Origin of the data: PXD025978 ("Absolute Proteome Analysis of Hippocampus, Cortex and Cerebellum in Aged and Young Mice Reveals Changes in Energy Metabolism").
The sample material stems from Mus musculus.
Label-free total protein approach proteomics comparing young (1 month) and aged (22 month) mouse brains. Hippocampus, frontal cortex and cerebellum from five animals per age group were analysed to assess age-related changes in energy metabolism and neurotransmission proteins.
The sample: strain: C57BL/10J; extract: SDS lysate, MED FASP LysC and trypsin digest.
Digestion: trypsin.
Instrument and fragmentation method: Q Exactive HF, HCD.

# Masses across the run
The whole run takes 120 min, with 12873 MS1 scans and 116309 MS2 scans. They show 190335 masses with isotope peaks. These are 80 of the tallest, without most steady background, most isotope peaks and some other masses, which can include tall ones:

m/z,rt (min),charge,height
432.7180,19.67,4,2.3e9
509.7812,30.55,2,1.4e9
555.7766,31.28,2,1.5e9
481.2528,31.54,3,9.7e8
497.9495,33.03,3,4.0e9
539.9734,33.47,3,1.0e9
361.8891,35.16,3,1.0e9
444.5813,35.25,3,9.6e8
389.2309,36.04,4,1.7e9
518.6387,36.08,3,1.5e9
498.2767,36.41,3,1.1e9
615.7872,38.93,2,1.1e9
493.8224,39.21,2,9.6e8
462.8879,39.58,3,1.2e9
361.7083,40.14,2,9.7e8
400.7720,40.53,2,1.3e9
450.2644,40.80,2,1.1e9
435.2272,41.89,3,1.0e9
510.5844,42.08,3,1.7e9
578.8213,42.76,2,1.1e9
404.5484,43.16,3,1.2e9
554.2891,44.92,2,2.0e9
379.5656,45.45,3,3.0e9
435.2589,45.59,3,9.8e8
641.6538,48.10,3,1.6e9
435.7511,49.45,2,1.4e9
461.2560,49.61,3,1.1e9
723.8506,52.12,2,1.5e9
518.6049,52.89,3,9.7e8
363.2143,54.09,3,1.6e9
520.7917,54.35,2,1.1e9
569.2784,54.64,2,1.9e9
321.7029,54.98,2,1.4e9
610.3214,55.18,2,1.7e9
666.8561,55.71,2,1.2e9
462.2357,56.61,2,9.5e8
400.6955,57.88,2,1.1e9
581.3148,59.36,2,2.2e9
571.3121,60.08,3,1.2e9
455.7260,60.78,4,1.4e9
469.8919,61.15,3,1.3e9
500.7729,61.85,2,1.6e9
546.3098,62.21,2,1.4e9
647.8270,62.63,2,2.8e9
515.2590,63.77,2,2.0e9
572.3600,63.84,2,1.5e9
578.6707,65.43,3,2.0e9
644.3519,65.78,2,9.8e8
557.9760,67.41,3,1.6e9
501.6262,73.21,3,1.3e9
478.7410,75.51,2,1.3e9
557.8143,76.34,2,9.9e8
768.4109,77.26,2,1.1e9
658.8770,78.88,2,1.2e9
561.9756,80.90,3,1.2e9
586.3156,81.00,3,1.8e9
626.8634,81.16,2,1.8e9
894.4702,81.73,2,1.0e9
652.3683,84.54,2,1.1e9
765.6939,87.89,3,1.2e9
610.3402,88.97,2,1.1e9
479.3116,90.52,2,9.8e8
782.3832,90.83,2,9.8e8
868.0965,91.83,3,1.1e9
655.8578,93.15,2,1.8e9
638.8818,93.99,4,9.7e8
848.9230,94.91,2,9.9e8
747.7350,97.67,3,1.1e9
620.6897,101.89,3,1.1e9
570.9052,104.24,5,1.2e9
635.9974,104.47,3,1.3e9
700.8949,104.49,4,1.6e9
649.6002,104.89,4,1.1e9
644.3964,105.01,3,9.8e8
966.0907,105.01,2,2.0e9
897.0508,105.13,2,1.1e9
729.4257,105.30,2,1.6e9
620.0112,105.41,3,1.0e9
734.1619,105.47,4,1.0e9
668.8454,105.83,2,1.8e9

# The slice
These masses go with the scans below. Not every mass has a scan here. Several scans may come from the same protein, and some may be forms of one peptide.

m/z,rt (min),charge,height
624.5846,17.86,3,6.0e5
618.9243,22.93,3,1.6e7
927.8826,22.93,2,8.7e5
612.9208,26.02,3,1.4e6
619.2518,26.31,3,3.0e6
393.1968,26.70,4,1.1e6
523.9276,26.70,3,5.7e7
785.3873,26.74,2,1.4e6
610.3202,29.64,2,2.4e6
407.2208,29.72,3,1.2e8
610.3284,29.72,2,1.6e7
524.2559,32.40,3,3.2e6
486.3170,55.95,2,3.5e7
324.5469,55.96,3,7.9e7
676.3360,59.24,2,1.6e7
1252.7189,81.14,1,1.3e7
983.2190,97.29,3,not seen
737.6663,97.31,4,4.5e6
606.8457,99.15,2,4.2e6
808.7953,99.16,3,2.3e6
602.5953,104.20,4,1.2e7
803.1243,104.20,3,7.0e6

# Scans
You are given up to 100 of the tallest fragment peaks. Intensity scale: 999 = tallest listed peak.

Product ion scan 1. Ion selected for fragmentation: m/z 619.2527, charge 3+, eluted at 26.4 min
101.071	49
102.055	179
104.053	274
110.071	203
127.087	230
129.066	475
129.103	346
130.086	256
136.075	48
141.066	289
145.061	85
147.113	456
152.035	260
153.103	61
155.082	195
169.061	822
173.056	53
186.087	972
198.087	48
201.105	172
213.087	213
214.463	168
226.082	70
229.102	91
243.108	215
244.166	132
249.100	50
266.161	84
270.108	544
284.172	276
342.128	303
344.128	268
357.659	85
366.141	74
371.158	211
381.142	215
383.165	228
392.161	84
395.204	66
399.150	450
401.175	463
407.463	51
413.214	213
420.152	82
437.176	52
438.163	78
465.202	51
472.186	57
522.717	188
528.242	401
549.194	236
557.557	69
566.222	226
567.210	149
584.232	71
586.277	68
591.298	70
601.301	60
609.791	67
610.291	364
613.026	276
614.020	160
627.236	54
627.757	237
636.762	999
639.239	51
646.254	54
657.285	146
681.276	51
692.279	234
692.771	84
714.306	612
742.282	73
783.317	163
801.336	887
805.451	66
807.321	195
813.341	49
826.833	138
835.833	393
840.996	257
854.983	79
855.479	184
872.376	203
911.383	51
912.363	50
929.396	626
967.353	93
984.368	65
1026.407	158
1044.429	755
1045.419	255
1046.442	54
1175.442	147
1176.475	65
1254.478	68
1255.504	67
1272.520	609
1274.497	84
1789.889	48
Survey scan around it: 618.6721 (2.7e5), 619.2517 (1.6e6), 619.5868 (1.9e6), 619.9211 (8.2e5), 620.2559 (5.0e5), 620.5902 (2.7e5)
Fragment ions:
147.113	y1+ +K
284.172	y2+ +H
413.214	y3+ +E
528.242	y4+ +N[Deamidated]
657.285	y5+ +E
714.306	y6+ +G
357.659	y6++
801.336	y7+ +S
401.175	y7++
872.376	y8+ +A
929.396	y9+ +G
465.202	y9++
1044.429	y10+ +D
522.717	y10++
1272.520	y12+ +PM
636.762	y12++
807.321	y15++ +PDE
835.833	y16++ +G
557.557	y16+++
186.087	b2+ +GQ
243.108	b3+ +G
584.232	b6+ +PDE
681.276	b7+ +P
984.368	b10+ +MDG
129.103	y1-H2O+
130.086	y1-NH3+
266.161	y2-H2O+
395.204	y3-H2O+
783.317	y7-H2O+
911.383	y9-H2O+
912.363	y9-NH3+
1026.407	y10-H2O+
1255.504	y12-NH3+
627.757	y12-H2O++
692.279	y13-H2O++
692.771	y13-NH3++
826.833	y16-H2O++
169.061	b2-NH3+
226.082	b3-NH3+
437.176	b5-H2O+
438.163	b5-NH3+
566.222	b6-H2O+
567.210	b6-NH3+
967.353	b10-NH3+
127.087	internal GP-CO
129.066	internal GA
145.061	internal SG
155.082	internal GP
173.056	internal DG
201.105	internal PM-CO
213.087	internal PD
229.102	internal PM
270.108	internal GPD
342.128	internal PDE
344.128	internal PMD
399.150	internal GPDE
472.186	internal PMDGA
101.071	imm Q
102.055	imm E
104.053	imm M
110.071	imm H
Proposed peptide: GQGPDEPMDGASGEN[Deamidated]EHK (prob. 0.99)

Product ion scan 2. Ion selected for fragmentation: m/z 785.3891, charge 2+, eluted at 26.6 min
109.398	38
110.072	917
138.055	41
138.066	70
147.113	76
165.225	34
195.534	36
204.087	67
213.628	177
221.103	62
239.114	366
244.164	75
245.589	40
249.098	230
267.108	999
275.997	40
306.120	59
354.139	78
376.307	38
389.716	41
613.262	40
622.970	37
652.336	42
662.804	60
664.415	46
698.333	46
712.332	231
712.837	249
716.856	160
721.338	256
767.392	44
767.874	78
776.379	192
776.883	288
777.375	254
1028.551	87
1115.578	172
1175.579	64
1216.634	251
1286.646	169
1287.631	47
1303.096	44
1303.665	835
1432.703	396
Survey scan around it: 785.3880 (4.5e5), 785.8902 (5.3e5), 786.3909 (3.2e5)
Fragment ions:
147.113	y1+ +K
664.415	y5+
1028.551	y8+ +SYN
1115.578	y9+ +S
1216.634	y10+ +T
1303.665	y11+ +S
652.336	y11++
1432.703	y12+ +E
716.856	y12++
267.108	b2+ +HE
354.139	b3+ +S
613.262	b10++
662.804	b11++ +V
712.332	b12++ +V
1286.646	y11-NH3+
249.098	b2-H2O+
306.120	b6-H2O++
239.114	a2+
776.379	precursor-H2O++
776.883	precursor-NH3++
110.072	imm H
712.837	b12++ M+1
Proposed peptide: HESTSSYNYRVVK (prob. 0.99)

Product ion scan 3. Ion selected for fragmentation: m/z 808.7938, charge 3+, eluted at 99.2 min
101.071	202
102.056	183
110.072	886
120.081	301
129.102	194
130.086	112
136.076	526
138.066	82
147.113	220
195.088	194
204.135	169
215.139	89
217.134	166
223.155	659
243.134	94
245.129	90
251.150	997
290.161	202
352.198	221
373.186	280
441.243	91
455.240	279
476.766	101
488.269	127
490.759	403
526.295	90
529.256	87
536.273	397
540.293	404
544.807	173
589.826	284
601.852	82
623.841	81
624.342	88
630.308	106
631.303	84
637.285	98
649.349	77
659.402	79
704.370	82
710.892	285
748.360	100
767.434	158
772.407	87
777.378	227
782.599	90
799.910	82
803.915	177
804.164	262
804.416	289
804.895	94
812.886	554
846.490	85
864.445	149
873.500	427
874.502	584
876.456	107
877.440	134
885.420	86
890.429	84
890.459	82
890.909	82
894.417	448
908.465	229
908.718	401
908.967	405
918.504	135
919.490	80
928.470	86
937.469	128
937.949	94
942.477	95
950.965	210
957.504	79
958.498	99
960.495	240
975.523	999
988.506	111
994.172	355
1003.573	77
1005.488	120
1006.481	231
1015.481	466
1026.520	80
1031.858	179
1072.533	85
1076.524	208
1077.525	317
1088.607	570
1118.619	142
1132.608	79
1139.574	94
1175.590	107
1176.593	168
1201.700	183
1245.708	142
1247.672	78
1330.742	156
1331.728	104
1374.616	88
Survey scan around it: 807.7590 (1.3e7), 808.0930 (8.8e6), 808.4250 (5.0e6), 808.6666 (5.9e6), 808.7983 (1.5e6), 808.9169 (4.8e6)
Fragment ions:
147.113	y1+ +K
536.273	y4+ +PYE
649.349	y5+ +I
1003.573	y8+ +LLQ
1132.608	y9+ +E
1245.708	y10+ +L
772.407	b7+
455.240	b8++ +H
490.759	b9++ +A
540.293	b10++ +V
589.826	b11++ +V
710.892	b13++ +LE
767.434	b14++ +L
129.102	y1-H2O+
130.086	y1-NH3+
101.071	imm Q
102.056	imm E
110.072	imm H
136.076	imm Y
Proposed peptide: LLRNM[Oxidation]GAHAVVLELLQIPYEK via the M+1 peak (prob. 0.95)

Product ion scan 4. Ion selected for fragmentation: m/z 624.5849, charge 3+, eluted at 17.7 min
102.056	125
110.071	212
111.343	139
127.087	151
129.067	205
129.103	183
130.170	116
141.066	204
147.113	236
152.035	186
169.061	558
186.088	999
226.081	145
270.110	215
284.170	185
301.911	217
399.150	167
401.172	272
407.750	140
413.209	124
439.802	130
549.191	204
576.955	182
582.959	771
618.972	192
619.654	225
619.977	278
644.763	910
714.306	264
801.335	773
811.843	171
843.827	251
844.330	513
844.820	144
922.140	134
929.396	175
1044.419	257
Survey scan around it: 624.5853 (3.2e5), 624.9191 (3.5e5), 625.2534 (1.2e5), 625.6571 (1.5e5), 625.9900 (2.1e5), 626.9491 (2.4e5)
Relative to scan 1, the neutral mass is about 16.00 Da heavier. The peaks in common include that scan's y1+, y2+, y3+, y6+, y7+, y7++, y9+ and y10+. Shifted by that mass, divided by the ion's charge: that scan's y12++ to 644.763, y16++ to 843.827.
Fragment ions:
147.113	y1+ +K
284.170	y2+ +H
413.209	y3+ +E
714.306	y6+ +GEN[Deamidated]
801.335	y7+ +S
401.172	y7++
929.396	y9+ +GA
1044.419	y10+ +D
644.763	y12++ +PM[Oxidation]
843.827	y16++
186.088	b2+ +GQ
129.103	y1-H2O+
169.061	b2-NH3+
226.081	b3-NH3+
129.067	internal GA
270.110	internal GPD
399.150	internal GPDE
102.056	imm E
110.071	imm H
Proposed peptide: GQGPDEPM[Oxidation]DGASGEN[Deamidated]EHK (prob. 0.80) / GQGPDEP[Oxidation]MDGASGEN[Deamidated]EHK (prob. 0.15)
The fragments leave the site open.

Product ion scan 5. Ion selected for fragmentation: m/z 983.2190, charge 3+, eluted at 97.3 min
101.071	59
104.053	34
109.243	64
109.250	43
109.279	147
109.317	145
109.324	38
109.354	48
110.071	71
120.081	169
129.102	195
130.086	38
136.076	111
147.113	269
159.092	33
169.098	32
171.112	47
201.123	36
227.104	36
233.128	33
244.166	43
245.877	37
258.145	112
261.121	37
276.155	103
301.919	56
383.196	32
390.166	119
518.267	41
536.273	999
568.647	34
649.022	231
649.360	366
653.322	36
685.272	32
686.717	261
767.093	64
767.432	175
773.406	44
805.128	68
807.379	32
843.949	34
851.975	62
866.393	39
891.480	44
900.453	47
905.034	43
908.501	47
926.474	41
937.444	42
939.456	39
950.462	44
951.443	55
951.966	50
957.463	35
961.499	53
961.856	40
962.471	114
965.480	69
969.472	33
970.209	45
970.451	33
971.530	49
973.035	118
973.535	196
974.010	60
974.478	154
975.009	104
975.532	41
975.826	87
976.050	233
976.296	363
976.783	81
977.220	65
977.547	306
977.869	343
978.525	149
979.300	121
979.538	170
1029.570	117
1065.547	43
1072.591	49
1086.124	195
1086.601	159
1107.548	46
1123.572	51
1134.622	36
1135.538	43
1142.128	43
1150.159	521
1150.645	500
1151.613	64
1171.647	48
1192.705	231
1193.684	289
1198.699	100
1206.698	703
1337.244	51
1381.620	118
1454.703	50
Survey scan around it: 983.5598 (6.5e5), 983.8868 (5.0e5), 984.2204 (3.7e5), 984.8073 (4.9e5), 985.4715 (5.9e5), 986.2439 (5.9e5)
Fragment ions:
147.113	y1+ +K
276.155	y2+ +E
536.273	y4+ +PY
649.360	y5+ +I
851.975	b15++
908.501	b16++ +L
973.035	b17++ +E
1029.570	b18++ +L
1086.124	b19++ +L
1150.159	b20++ +Q
1206.698	b21++ +I
129.102	y1-H2O+
130.086	y1-NH3+
258.145	y2-H2O+
518.267	y4-H2O+
1337.244	y23-H2O++
1150.645	b9-H2O+
1151.613	b9-NH3+
101.071	a1+
977.220	precursor-H2O+++
977.547	precursor-NH3+++
171.112	internal AV
390.166	internal PYE
104.053	imm M
110.071	imm H
136.076	imm Y
973.535	b17++ M+1
Proposed peptide: QQQRLLRNMGAHAVVLELLQIPYEK (prob. 0.90)

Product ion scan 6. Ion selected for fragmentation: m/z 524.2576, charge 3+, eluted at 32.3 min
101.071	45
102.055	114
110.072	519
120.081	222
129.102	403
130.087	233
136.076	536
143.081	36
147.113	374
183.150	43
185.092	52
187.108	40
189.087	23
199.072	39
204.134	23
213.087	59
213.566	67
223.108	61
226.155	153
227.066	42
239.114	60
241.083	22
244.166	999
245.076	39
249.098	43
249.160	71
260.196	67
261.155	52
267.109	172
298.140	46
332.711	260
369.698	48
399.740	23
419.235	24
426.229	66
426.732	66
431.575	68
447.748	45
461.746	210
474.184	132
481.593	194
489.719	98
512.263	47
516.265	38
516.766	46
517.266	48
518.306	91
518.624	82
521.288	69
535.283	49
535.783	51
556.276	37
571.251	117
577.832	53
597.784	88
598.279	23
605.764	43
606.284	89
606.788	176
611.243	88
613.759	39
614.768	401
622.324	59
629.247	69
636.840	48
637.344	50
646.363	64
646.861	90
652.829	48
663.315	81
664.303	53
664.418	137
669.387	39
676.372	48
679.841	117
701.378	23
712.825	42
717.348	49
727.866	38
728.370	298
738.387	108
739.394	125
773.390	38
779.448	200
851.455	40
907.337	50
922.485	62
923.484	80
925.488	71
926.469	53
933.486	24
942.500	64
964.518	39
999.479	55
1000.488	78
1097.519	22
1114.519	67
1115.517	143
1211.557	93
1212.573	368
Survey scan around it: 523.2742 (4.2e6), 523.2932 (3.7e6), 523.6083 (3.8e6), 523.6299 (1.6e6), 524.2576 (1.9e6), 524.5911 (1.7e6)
Against scan 2, this peptide measures about 0.99 Da heavier. Shared peaks include scan 2's b2+, y1+ and y5+. Moved by the same mass, divided by the ion's charge: that scan's b10++ to 613.759, b12++ to 712.825, y11++ to 652.829, y12++ to 717.348.
Fragment ions:
147.113	y1+ +K
664.418	y5+
332.711	y5++
779.448	y6+ +N[Deamidated]
942.500	y7+ +Y
652.829	y11++
717.348	y12++ +E
267.109	b2+ +HE
629.247	b6+
907.337	b8+ +YN[Deamidated]
613.759	b10++ +YR
712.825	b12++ +VV
129.102	y1-H2O+
130.087	y1-NH3+
925.488	y7-NH3+
249.098	b2-H2O+
611.243	b6-H2O+
239.114	a2+
518.306	internal YRVV
102.055	imm E
110.072	imm H
136.076	imm Y
Proposed peptide: HESTSSYN[Deamidated]YRVVK (prob. 0.99)

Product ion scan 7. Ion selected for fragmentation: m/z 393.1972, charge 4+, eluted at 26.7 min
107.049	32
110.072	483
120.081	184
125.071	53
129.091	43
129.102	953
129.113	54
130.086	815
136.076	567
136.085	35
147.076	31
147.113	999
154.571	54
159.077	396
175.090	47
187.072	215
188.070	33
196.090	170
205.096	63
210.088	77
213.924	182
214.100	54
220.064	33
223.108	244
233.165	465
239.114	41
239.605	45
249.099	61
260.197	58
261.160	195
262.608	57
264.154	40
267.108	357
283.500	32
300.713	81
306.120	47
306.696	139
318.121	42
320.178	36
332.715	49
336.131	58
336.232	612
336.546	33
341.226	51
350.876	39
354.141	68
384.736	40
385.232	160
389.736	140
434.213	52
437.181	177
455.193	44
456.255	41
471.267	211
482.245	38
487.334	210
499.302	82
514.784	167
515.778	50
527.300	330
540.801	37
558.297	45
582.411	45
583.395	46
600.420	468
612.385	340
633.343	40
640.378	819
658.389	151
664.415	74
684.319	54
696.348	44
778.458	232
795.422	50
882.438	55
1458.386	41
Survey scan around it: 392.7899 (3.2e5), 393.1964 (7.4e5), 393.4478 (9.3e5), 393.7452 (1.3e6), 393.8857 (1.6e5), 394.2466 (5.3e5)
Same neutral mass as scan 2, at another charge and at about the same time. The peaks in common include that scan's b2+, b3+, y1+ and y5+.
Fragment ions:
147.113	y1+ +K
664.415	y5+
332.715	y5++
778.458	y6+ +N
389.736	y6++
471.267	y7++ +Y
514.784	y8++ +S
558.297	y9++ +S
267.108	b2+ +HE
354.141	b3+ +S
455.193	b4+ +T
129.102	y1-H2O+
130.086	y1-NH3+
249.099	b2-H2O+
336.131	b3-H2O+
437.181	b4-H2O+
262.608	b5-H2O++
306.120	b6-H2O++
239.114	a2+
434.213	internal NYR
110.072	imm H
129.113	imm R
136.076	imm Y
Proposed peptide: HESTSSYNYRVVK (prob. 0.99)

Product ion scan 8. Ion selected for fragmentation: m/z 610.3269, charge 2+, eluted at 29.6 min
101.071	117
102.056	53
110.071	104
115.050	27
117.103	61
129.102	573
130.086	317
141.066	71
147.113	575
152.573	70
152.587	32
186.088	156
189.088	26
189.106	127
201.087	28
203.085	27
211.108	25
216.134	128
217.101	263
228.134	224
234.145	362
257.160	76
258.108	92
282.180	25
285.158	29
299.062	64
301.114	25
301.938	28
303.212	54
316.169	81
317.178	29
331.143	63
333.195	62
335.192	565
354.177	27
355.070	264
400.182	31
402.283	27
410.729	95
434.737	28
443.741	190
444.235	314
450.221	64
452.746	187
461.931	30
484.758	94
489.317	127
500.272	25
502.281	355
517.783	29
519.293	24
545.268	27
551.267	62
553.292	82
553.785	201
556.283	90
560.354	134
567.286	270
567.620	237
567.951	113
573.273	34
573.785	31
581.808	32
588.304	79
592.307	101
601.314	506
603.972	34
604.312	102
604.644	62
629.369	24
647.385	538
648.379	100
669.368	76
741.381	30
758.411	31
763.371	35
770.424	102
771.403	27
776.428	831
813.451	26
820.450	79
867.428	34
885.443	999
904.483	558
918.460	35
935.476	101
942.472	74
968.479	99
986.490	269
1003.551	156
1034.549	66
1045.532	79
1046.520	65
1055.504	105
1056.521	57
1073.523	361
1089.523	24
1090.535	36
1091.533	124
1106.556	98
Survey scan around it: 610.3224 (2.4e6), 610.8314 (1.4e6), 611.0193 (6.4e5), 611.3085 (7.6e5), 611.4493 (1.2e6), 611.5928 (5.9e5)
Fragment ions:
147.113	y1+ +K
303.212	y2+ +R
402.283	y3+ +V
489.317	y4+ +S
560.354	y5+ +A
647.385	y6+ +S
776.428	y7+ +E
904.483	y8+ +Q
452.746	y8++
1003.551	y9+ +V
502.281	y9++
1106.556	y10+ +C
553.785	y10++
217.101	b2+ +LC
316.169	b3+ +V
444.235	b4+ +Q
573.273	b5+ +E
129.102	y1-H2O+
130.086	y1-NH3+
629.369	y6-H2O+
758.411	y7-H2O+
443.741	y8-H2O++
1089.523	y10-NH3+
545.268	y10-NH3++
1056.521	b10-NH3+
189.106	a2+
601.314	precursor-H2O++
203.085	internal CV
228.134	internal VQ
258.108	internal QE
331.143	internal CVQ
101.071	imm Q
102.056	imm E
Proposed peptide: LCVQESASVRK (prob. 0.99)

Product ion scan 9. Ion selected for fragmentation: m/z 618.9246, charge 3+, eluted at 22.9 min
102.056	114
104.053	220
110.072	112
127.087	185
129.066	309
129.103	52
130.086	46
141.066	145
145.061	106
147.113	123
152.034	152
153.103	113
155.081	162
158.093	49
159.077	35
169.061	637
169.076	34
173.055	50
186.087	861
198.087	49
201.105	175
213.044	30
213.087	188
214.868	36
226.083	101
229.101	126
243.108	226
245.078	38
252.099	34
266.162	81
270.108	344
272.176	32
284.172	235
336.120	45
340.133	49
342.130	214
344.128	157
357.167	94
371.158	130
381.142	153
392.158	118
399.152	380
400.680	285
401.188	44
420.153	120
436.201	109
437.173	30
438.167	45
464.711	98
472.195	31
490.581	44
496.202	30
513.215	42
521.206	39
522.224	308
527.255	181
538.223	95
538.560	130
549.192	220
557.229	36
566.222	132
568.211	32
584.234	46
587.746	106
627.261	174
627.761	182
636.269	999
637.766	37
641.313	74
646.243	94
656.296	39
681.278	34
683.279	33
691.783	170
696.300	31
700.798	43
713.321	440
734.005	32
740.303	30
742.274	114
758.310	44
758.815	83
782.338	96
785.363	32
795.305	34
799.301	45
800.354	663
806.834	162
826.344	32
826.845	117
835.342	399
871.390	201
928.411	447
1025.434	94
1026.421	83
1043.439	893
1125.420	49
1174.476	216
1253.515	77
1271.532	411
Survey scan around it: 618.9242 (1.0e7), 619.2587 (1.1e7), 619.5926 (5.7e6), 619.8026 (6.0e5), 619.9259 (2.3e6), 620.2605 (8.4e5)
Relative to scan 1, the neutral mass is about 0.98 Da lighter. The peaks in common include that scan's b2+, b3+, b6+, b7+, y1+ and y2+. Moved by the same mass, divided by the ion's charge: scan 1's y4+ to 527.255, y5+ to 656.296, y6+ to 713.321, y6++ to 357.167, y7+ to 800.354.
Fragment ions:
147.113	y1+ +K
284.172	y2+ +H
527.255	y4+ +NE
656.296	y5+ +E
713.321	y6+ +G
357.167	y6++
800.354	y7+ +S
400.680	y7++
871.390	y8+ +A
436.201	y8++
928.411	y9+ +G
464.711	y9++
1043.439	y10+ +D
522.224	y10++
1174.476	y11+ +M
587.746	y11++
1271.532	y12+ +P
636.269	y12++
700.798	y13++ +E
758.310	y14++ +D
806.834	y15++ +P
538.223	y15+++
835.342	y16++ +G
557.229	y16+++
186.087	b2+ +GQ
243.108	b3+ +G
584.234	b6+ +PDE
681.278	b7+ +P
129.103	y1-H2O+
130.086	y1-NH3+
266.162	y2-H2O+
696.300	y6-NH3+
782.338	y7-H2O+
1025.434	y10-H2O+
1026.421	y10-NH3+
513.215	y10-H2O++
1253.515	y12-H2O+
627.261	y12-H2O++
627.761	y12-NH3++
691.783	y13-H2O++
826.344	y16-H2O++
169.061	b2-NH3+
226.083	b3-NH3+
437.173	b5-H2O+
438.167	b5-NH3+
566.222	b6-H2O+
795.305	b8-NH3+
1125.420	b12-NH3+
158.093	a2+
127.087	internal GP-CO
129.066	internal GA
141.066	internal AS-H2O
145.061	internal SG
155.081	internal GP
159.077	internal AS
173.055	internal DG
201.105	internal PM-CO
213.087	internal PD
229.101	internal PM
245.078	internal DE
270.108	internal GPD
342.130	internal PDE
344.128	internal PMD
399.152	internal GPDE
102.056	imm E
104.053	imm M
110.072	imm H
538.560	y15+++ M+1
Proposed peptide: GQGPDEPMDGASGENEHK (prob. 0.99)

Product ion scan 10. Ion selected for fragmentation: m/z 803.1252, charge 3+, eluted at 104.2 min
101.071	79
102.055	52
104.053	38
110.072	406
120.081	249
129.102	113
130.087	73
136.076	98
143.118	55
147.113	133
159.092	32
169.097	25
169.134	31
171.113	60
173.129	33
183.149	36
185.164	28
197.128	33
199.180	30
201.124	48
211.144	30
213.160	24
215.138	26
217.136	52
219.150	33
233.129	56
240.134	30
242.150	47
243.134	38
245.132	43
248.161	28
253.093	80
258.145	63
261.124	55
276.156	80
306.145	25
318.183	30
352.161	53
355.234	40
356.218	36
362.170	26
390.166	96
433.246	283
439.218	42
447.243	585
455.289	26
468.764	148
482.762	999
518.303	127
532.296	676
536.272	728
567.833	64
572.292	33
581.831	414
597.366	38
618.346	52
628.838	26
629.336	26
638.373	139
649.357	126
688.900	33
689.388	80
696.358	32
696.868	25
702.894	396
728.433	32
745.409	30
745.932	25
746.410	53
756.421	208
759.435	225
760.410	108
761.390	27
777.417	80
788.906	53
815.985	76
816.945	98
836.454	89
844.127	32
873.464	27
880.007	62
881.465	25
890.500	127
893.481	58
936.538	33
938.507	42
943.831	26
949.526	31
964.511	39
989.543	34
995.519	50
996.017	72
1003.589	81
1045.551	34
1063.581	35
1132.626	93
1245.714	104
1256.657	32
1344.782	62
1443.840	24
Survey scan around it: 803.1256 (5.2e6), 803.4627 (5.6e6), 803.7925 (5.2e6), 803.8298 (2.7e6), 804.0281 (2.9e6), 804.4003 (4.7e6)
Against scan 5, the neutral mass is about 540.28 Da lighter. Shared peaks include that scan's y1+, y2+, y4+ and y5+. Shifted by that mass, divided by the ion's charge: that scan's b15++ to 581.831 (b11++ here), b16++ to 638.373 (b12++ here), b17++ to 702.894 (b13++ here), b18++ to 759.435 (b14++ here), b19++ to 815.985 (b15++ here).
Fragment ions:
147.113	y1+ +K
276.156	y2+ +E
439.218	y3+ +Y
536.272	y4+ +P
649.357	y5+ +I
777.417	y6+ +Q
890.500	y7+ +L
1003.589	y8+ +L
1132.626	y9+ +E
1245.714	y10+ +L
1344.782	y11+ +V
1443.840	y12+ +V
756.421	b7+
893.481	b8+ +H
447.243	b8++
964.511	b9+ +A
482.762	b9++
1063.581	b10+ +V
532.296	b10++
581.831	b11++ +V
638.373	b12++ +L
702.894	b13++ +E
759.435	b14++ +L
815.985	b15++ +L
880.007	b16++ +Q
129.102	y1-H2O+
130.087	y1-NH3+
258.145	y2-H2O+
199.180	a2+
143.118	internal AV-CO
171.113	internal AV
183.149	internal IP-CO
185.164	internal VL-CO
211.144	internal IP
213.160	internal VL
215.138	internal LE-CO
233.129	internal PY-CO
242.150	internal LQ
243.134	internal LE
261.124	internal PY
355.234	internal LLQ
356.218	internal LEL
390.166	internal PYE
455.289	internal VLEL
101.071	imm Q
102.055	imm E
104.053	imm M
110.072	imm H
136.076	imm Y
Proposed peptide: LLRNMGAHAVVLELLQIPYEK (prob. 0.99)

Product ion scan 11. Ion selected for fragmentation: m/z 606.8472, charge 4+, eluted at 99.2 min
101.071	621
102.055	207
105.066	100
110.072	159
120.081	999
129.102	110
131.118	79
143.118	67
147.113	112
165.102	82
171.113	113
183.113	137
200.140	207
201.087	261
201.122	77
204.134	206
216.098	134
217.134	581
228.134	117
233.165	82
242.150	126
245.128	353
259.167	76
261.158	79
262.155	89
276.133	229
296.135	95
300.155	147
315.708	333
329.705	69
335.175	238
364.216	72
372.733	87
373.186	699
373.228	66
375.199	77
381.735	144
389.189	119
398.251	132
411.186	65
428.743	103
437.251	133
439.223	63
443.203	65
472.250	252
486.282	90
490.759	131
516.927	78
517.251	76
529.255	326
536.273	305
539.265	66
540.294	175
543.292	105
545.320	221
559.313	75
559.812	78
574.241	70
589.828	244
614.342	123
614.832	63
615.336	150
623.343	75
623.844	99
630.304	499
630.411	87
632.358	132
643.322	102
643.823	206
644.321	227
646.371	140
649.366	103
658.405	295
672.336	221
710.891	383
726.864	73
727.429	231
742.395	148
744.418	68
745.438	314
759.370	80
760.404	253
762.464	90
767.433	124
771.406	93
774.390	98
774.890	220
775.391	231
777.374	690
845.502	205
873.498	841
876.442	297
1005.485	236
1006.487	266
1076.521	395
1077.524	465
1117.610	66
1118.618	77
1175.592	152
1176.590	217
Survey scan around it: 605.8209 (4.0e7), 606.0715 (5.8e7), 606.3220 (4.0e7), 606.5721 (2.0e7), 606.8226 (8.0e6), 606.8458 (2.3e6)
Fragment ions:
147.113	y1+ +K
439.223	y3+ +YE
536.273	y4+ +P
490.759	b9++
540.294	b10++ +V
589.828	b11++ +V
646.371	b12++ +L
710.891	b13++ +E
767.433	b14++ +L
129.102	y1-H2O+
101.071	imm Q
102.055	imm E
110.072	imm H
Proposed peptide: LLRNM[Oxidation]GAHAVVLELLQIPYEK via the M+1 peak (prob. 0.75) / LLRNMGAH[Oxidation]AVVLELLQIPYEK via the M+1 peak (prob. 0.10)
The fragments leave the site open.

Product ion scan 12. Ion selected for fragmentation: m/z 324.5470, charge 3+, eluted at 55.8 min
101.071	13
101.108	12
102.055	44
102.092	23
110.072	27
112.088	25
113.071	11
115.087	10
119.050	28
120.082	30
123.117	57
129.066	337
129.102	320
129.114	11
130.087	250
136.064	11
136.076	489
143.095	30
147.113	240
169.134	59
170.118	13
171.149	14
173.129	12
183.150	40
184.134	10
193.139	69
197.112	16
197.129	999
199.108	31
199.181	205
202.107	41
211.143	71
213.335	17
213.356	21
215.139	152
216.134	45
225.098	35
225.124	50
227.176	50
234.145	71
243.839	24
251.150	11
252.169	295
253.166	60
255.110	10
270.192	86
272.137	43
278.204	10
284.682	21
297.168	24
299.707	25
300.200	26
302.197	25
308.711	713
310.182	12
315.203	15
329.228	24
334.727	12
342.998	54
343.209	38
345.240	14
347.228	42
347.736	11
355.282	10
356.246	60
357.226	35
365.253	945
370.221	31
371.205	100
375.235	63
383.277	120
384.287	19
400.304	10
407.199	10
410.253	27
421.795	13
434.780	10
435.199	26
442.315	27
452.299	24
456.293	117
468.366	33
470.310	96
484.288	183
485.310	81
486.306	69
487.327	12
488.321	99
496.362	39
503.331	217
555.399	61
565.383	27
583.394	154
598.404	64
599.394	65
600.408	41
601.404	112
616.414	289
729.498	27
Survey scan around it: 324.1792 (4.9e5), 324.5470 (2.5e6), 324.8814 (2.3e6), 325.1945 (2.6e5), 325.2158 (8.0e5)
Fragment ions:
147.113	y1+ +K
234.145	y2+ +S
347.228	y3+ +L
503.331	y4+ +R
252.169	y4++
616.414	y5+ +I
308.711	y5++
729.498	y6+ +L
365.253	y6++
243.839	y6+++
421.795	y7++ +I
129.102	y1-H2O+
130.087	y1-NH3+
216.134	y2-H2O+
486.306	y4-NH3+
598.404	y5-H2O+
299.707	y5-H2O++
300.200	y5-NH3++
356.246	y6-H2O++
225.124	b2-H2O+
102.055	a1+
215.139	a2+
199.181	internal IL-CO
227.176	internal IL
270.192	internal IR
357.226	internal RLS
383.277	internal LIR
470.310	internal IRLS
496.362	internal ILIR
101.108	imm K
112.088	imm R-NH3
129.114	imm R
Proposed peptide: EILIRLSK (prob. 0.99)

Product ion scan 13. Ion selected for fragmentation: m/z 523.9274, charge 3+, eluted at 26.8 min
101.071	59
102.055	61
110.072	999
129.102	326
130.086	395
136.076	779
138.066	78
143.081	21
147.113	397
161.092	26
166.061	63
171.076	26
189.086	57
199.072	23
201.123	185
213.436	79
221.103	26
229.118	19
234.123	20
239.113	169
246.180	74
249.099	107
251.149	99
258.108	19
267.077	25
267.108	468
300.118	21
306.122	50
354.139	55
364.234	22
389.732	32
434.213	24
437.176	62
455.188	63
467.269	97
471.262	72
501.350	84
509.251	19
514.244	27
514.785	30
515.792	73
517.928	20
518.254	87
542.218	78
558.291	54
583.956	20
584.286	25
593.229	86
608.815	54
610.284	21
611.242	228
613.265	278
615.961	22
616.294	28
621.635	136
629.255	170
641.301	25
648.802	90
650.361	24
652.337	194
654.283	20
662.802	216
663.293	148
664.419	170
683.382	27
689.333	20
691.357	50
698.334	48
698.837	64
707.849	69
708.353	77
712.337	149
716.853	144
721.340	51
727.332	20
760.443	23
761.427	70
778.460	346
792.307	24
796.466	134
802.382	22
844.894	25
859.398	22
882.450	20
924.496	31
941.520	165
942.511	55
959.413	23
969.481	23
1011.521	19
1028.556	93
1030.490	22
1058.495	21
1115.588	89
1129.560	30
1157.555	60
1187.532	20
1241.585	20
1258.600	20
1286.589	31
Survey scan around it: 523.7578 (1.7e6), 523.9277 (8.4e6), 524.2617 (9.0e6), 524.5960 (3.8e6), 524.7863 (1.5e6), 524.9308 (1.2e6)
Same neutral mass as scan 7, at another charge and at about the same time. Recurring here: that scan's b4+, y1+, y5+, y6+, y6++, y7++, y8++ and y9++.
Fragment ions:
147.113	y1+ +K
246.180	y2+ +V
501.350	y4+ +RV
664.419	y5+ +Y
778.460	y6+ +N
389.732	y6++
941.520	y7+ +Y
471.262	y7++
1028.556	y8+ +S
514.785	y8++
1115.588	y9+ +S
558.291	y9++
608.815	y10++ +T
652.337	y11++ +S
716.853	y12++ +E
267.108	b2+ +HE
354.139	b3+ +S
455.188	b4+ +T
542.218	b5+ +S
629.255	b6+ +S
792.307	b7+ +Y
613.265	b10++ +NYR
662.802	b11++ +V
712.337	b12++ +V
129.102	y1-H2O+
130.086	y1-NH3+
761.427	y6-NH3+
924.496	y7-NH3+
1011.521	y8-NH3+
707.849	y12-H2O++
708.353	y12-NH3++
249.099	b2-H2O+
437.176	b4-H2O+
611.242	b6-H2O+
306.122	b6-H2O++
654.283	b11-NH3++
239.113	a2+
517.928	precursor-H2O+++
518.254	precursor-NH3+++
161.092	internal ST-CO
171.076	internal ST-H2O
189.086	internal ST
434.213	internal NYR
102.055	imm E
110.072	imm H
136.076	imm Y
Proposed peptide: HESTSSYNYRVVK (prob. 0.99)

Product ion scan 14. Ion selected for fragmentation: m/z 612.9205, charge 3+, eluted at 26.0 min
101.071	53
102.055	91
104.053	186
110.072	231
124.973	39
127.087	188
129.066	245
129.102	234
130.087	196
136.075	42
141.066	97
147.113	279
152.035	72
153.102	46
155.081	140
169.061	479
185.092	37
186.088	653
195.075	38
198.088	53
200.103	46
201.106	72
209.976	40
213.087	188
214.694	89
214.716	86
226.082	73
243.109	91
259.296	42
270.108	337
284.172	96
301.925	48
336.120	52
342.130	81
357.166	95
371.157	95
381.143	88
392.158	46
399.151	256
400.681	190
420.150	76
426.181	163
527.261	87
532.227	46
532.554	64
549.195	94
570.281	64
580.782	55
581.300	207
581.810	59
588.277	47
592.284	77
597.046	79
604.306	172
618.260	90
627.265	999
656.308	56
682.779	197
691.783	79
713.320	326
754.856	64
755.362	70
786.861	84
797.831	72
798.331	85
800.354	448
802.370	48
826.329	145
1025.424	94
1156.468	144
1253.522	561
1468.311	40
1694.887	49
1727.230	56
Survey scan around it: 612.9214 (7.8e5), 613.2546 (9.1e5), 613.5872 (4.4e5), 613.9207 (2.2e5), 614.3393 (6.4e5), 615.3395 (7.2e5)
Relative to scan 9, the neutral mass is about 18.01 Da lighter. Recurring here: scan 9's y1+, y2+, y4+, y5+, y6+, y6++, y7+ and y7++. Moved by the same mass, divided by the ion's charge: scan 9's y10+ to 1025.424, y11+ to 1156.468, y12+ to 1253.522, y12++ to 627.265, y13++ to 691.783.
Fragment ions:
147.113	y1+ +K
284.172	y2+ +H
527.261	y4+ +NE
656.308	y5+ +E
713.320	y6+ +G
357.166	y6++
800.354	y7+ +S
400.681	y7++
1025.424	y10+ +D[Dehydrated]GA
1156.468	y11+ +M
1253.522	y12+ +P
627.265	y12++
691.783	y13++ +E
797.831	y15++ +PD
826.329	y16++ +G
186.088	b2+ +GQ
243.109	b3+ +G
129.102	y1-H2O+
130.087	y1-NH3+
618.260	y12-H2O++
682.779	y13-H2O++
169.061	b2-NH3+
226.082	b3-NH3+
127.087	internal GP-CO
129.066	internal GA
155.081	internal GP
185.092	internal PD-CO
213.087	internal PD
270.108	internal GPD
342.130	internal PDE
399.151	internal GPDE
101.071	imm Q
102.055	imm E
104.053	imm M
110.072	imm H
798.331	y15++ M+1
Proposed peptide: GQGPDEPMD[Dehydrated]GASGENEHK (prob. 0.85)

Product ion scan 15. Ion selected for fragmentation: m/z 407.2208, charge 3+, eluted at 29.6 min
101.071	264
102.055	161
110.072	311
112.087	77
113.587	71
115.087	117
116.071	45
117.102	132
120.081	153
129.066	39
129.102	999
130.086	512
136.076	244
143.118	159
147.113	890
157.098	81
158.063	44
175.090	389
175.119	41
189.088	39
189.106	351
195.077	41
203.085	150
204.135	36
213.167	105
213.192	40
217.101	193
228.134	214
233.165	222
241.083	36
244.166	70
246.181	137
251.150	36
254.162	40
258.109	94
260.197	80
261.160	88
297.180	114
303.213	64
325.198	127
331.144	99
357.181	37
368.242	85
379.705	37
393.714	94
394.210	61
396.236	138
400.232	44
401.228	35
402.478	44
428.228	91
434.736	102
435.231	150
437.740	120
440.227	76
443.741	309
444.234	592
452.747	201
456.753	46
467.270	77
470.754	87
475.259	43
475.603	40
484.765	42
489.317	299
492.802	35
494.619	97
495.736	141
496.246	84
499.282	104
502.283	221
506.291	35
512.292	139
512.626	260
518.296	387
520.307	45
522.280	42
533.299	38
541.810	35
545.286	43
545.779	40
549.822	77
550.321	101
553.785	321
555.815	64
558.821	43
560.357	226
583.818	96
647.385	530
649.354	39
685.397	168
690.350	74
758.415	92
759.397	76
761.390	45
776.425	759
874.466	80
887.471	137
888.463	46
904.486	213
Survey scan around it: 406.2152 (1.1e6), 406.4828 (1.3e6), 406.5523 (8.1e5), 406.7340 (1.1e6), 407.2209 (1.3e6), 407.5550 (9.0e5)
The same neutral mass as scan 8, in a different charge state and at about the same time. The peaks in common include scan 8's y4+, y5+, y6+, y7+, y8+, y8++, y9++ and y10++.
Fragment ions:
147.113	y1+ +K
303.213	y2+ +R
489.317	y4+ +SV
560.357	y5+ +A
647.385	y6+ +S
776.425	y7+ +E
904.486	y8+ +Q
452.747	y8++
502.283	y9++ +V
553.785	y10++ +C
217.101	b2+ +LC
444.234	b4+ +VQ
129.102	y1-H2O+
130.086	y1-NH3+
758.415	y7-H2O+
759.397	y7-NH3+
887.471	y8-NH3+
443.741	y8-H2O++
189.106	a2+
175.090	internal CV-CO
203.085	internal CV
228.134	internal VQ
258.109	internal QE
331.144	internal CVQ
357.181	internal VQE
101.071	imm Q
102.055	imm E
112.087	imm R-NH3
Proposed peptide: LCVQESASVRK (prob. 0.99)

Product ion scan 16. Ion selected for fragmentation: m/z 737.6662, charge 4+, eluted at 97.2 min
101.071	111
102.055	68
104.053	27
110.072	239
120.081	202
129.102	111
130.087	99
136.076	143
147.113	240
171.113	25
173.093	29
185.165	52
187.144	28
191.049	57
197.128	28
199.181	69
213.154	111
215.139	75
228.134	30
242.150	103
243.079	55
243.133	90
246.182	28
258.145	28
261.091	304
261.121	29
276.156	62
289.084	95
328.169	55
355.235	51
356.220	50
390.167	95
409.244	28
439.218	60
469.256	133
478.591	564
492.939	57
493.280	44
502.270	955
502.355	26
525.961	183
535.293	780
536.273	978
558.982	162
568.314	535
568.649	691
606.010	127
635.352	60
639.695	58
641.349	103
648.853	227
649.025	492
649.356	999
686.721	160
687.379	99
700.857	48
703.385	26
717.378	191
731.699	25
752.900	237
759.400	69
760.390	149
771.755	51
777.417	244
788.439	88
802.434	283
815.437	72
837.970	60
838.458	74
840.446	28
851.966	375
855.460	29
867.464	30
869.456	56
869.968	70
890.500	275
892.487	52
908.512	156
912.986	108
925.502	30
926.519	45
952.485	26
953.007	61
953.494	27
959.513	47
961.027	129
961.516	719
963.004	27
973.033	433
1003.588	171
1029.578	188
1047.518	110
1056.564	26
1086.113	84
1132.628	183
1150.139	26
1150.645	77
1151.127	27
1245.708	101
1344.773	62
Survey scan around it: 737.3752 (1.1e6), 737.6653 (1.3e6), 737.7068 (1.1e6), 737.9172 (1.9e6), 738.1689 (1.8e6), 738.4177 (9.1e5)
The same neutral mass as scan 5, at another charge and at about the same time. Recurring here: that scan's b17++, b18++, b19++, b20++, y1+, y2+, y4+ and y5+.
Fragment ions:
147.113	y1+ +K
276.156	y2+ +E
439.218	y3+ +Y
536.273	y4+ +P
649.356	y5+ +I
777.417	y6+ +Q
890.500	y7+ +L
1003.588	y8+ +L
1132.628	y9+ +E
1245.708	y10+ +L
1344.773	y11+ +V
648.853	b11++
717.378	b12++ +H
478.591	b12+++
752.900	b13++ +A
502.270	b13+++
802.434	b14++ +V
535.293	b14+++
851.966	b15++ +V
568.314	b15+++
908.512	b16++ +L
606.010	b16+++
973.033	b17++ +E
649.025	b17+++
1029.578	b18++ +L
686.721	b18+++
1086.113	b19++ +L
1150.139	b20++ +Q
129.102	y1-H2O+
130.087	y1-NH3+
258.145	y2-H2O+
759.400	y6-H2O+
760.390	y6-NH3+
101.071	a1+
171.113	internal AV
215.139	internal LE-CO
242.150	internal LQ
243.133	internal LE
355.235	internal LLQ
356.220	internal LEL
390.167	internal PYE
102.055	imm E
104.053	imm M
110.072	imm H
136.076	imm Y
568.649	b15+++ M+1
Proposed peptide: QQQRLLRNMGAHAVVLELLQIPYEK (prob. 0.99)

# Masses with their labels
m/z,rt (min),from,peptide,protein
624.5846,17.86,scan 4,GQGPDEPM[Oxidation]DGASGEN[Deamidated]EHK (site uncertain),Itpr1
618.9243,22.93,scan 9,GQGPDEPMDGASGENEHK,Itpr1
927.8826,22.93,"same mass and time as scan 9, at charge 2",GQGPDEPMDGASGENEHK,Itpr1
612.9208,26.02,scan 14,GQGPDEPMD[Dehydrated]GASGENEHK,Itpr1
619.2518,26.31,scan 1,GQGPDEPMDGASGEN[Deamidated]EHK,Itpr1
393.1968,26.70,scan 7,HESTSSYNYRVVK,Itpr1
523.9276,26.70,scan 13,HESTSSYNYRVVK,Itpr1
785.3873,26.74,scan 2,HESTSSYNYRVVK,Itpr1
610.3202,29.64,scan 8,LCVQESASVRK,Itpr1
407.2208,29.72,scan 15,LCVQESASVRK,Itpr1
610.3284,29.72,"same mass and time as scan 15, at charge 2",LCVQESASVRK,Itpr1
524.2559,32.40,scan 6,HESTSSYN[Deamidated]YRVVK,Itpr1
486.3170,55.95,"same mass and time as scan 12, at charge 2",EILIRLSK,Itpr1 (or a close relative)
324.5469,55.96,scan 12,EILIRLSK,Itpr1 (or a close relative)
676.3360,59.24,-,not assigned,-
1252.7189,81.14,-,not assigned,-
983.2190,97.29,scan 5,QQQRLLRNMGAHAVVLELLQIPYEK,Itpr1
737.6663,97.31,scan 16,QQQRLLRNMGAHAVVLELLQIPYEK,Itpr1
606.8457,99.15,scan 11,LLRNM[Oxidation]GAHAVVLELLQIPYEK via the M+1 peak (site uncertain),Itpr1
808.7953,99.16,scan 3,LLRNM[Oxidation]GAHAVVLELLQIPYEK via the M+1 peak,Itpr1
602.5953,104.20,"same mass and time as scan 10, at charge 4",LLRNMGAHAVVLELLQIPYEK,Itpr1
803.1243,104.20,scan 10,LLRNMGAHAVVLELLQIPYEK,Itpr1

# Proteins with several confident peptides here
- Scans 1, 2, 3, 4, 5, 6, 7, 8, 9, 10, 11, 12, 13, 14, 15 and 16: 6 peptides of Inositol 1,4,5-trisphosphate-gated calcium channel ITPR1 (Itpr1, P11881). These scans cover residues 1136-1153, 1165-1196 and 1200-1224 of its 2749 residues. 1 of the peptides could also come from a close relative.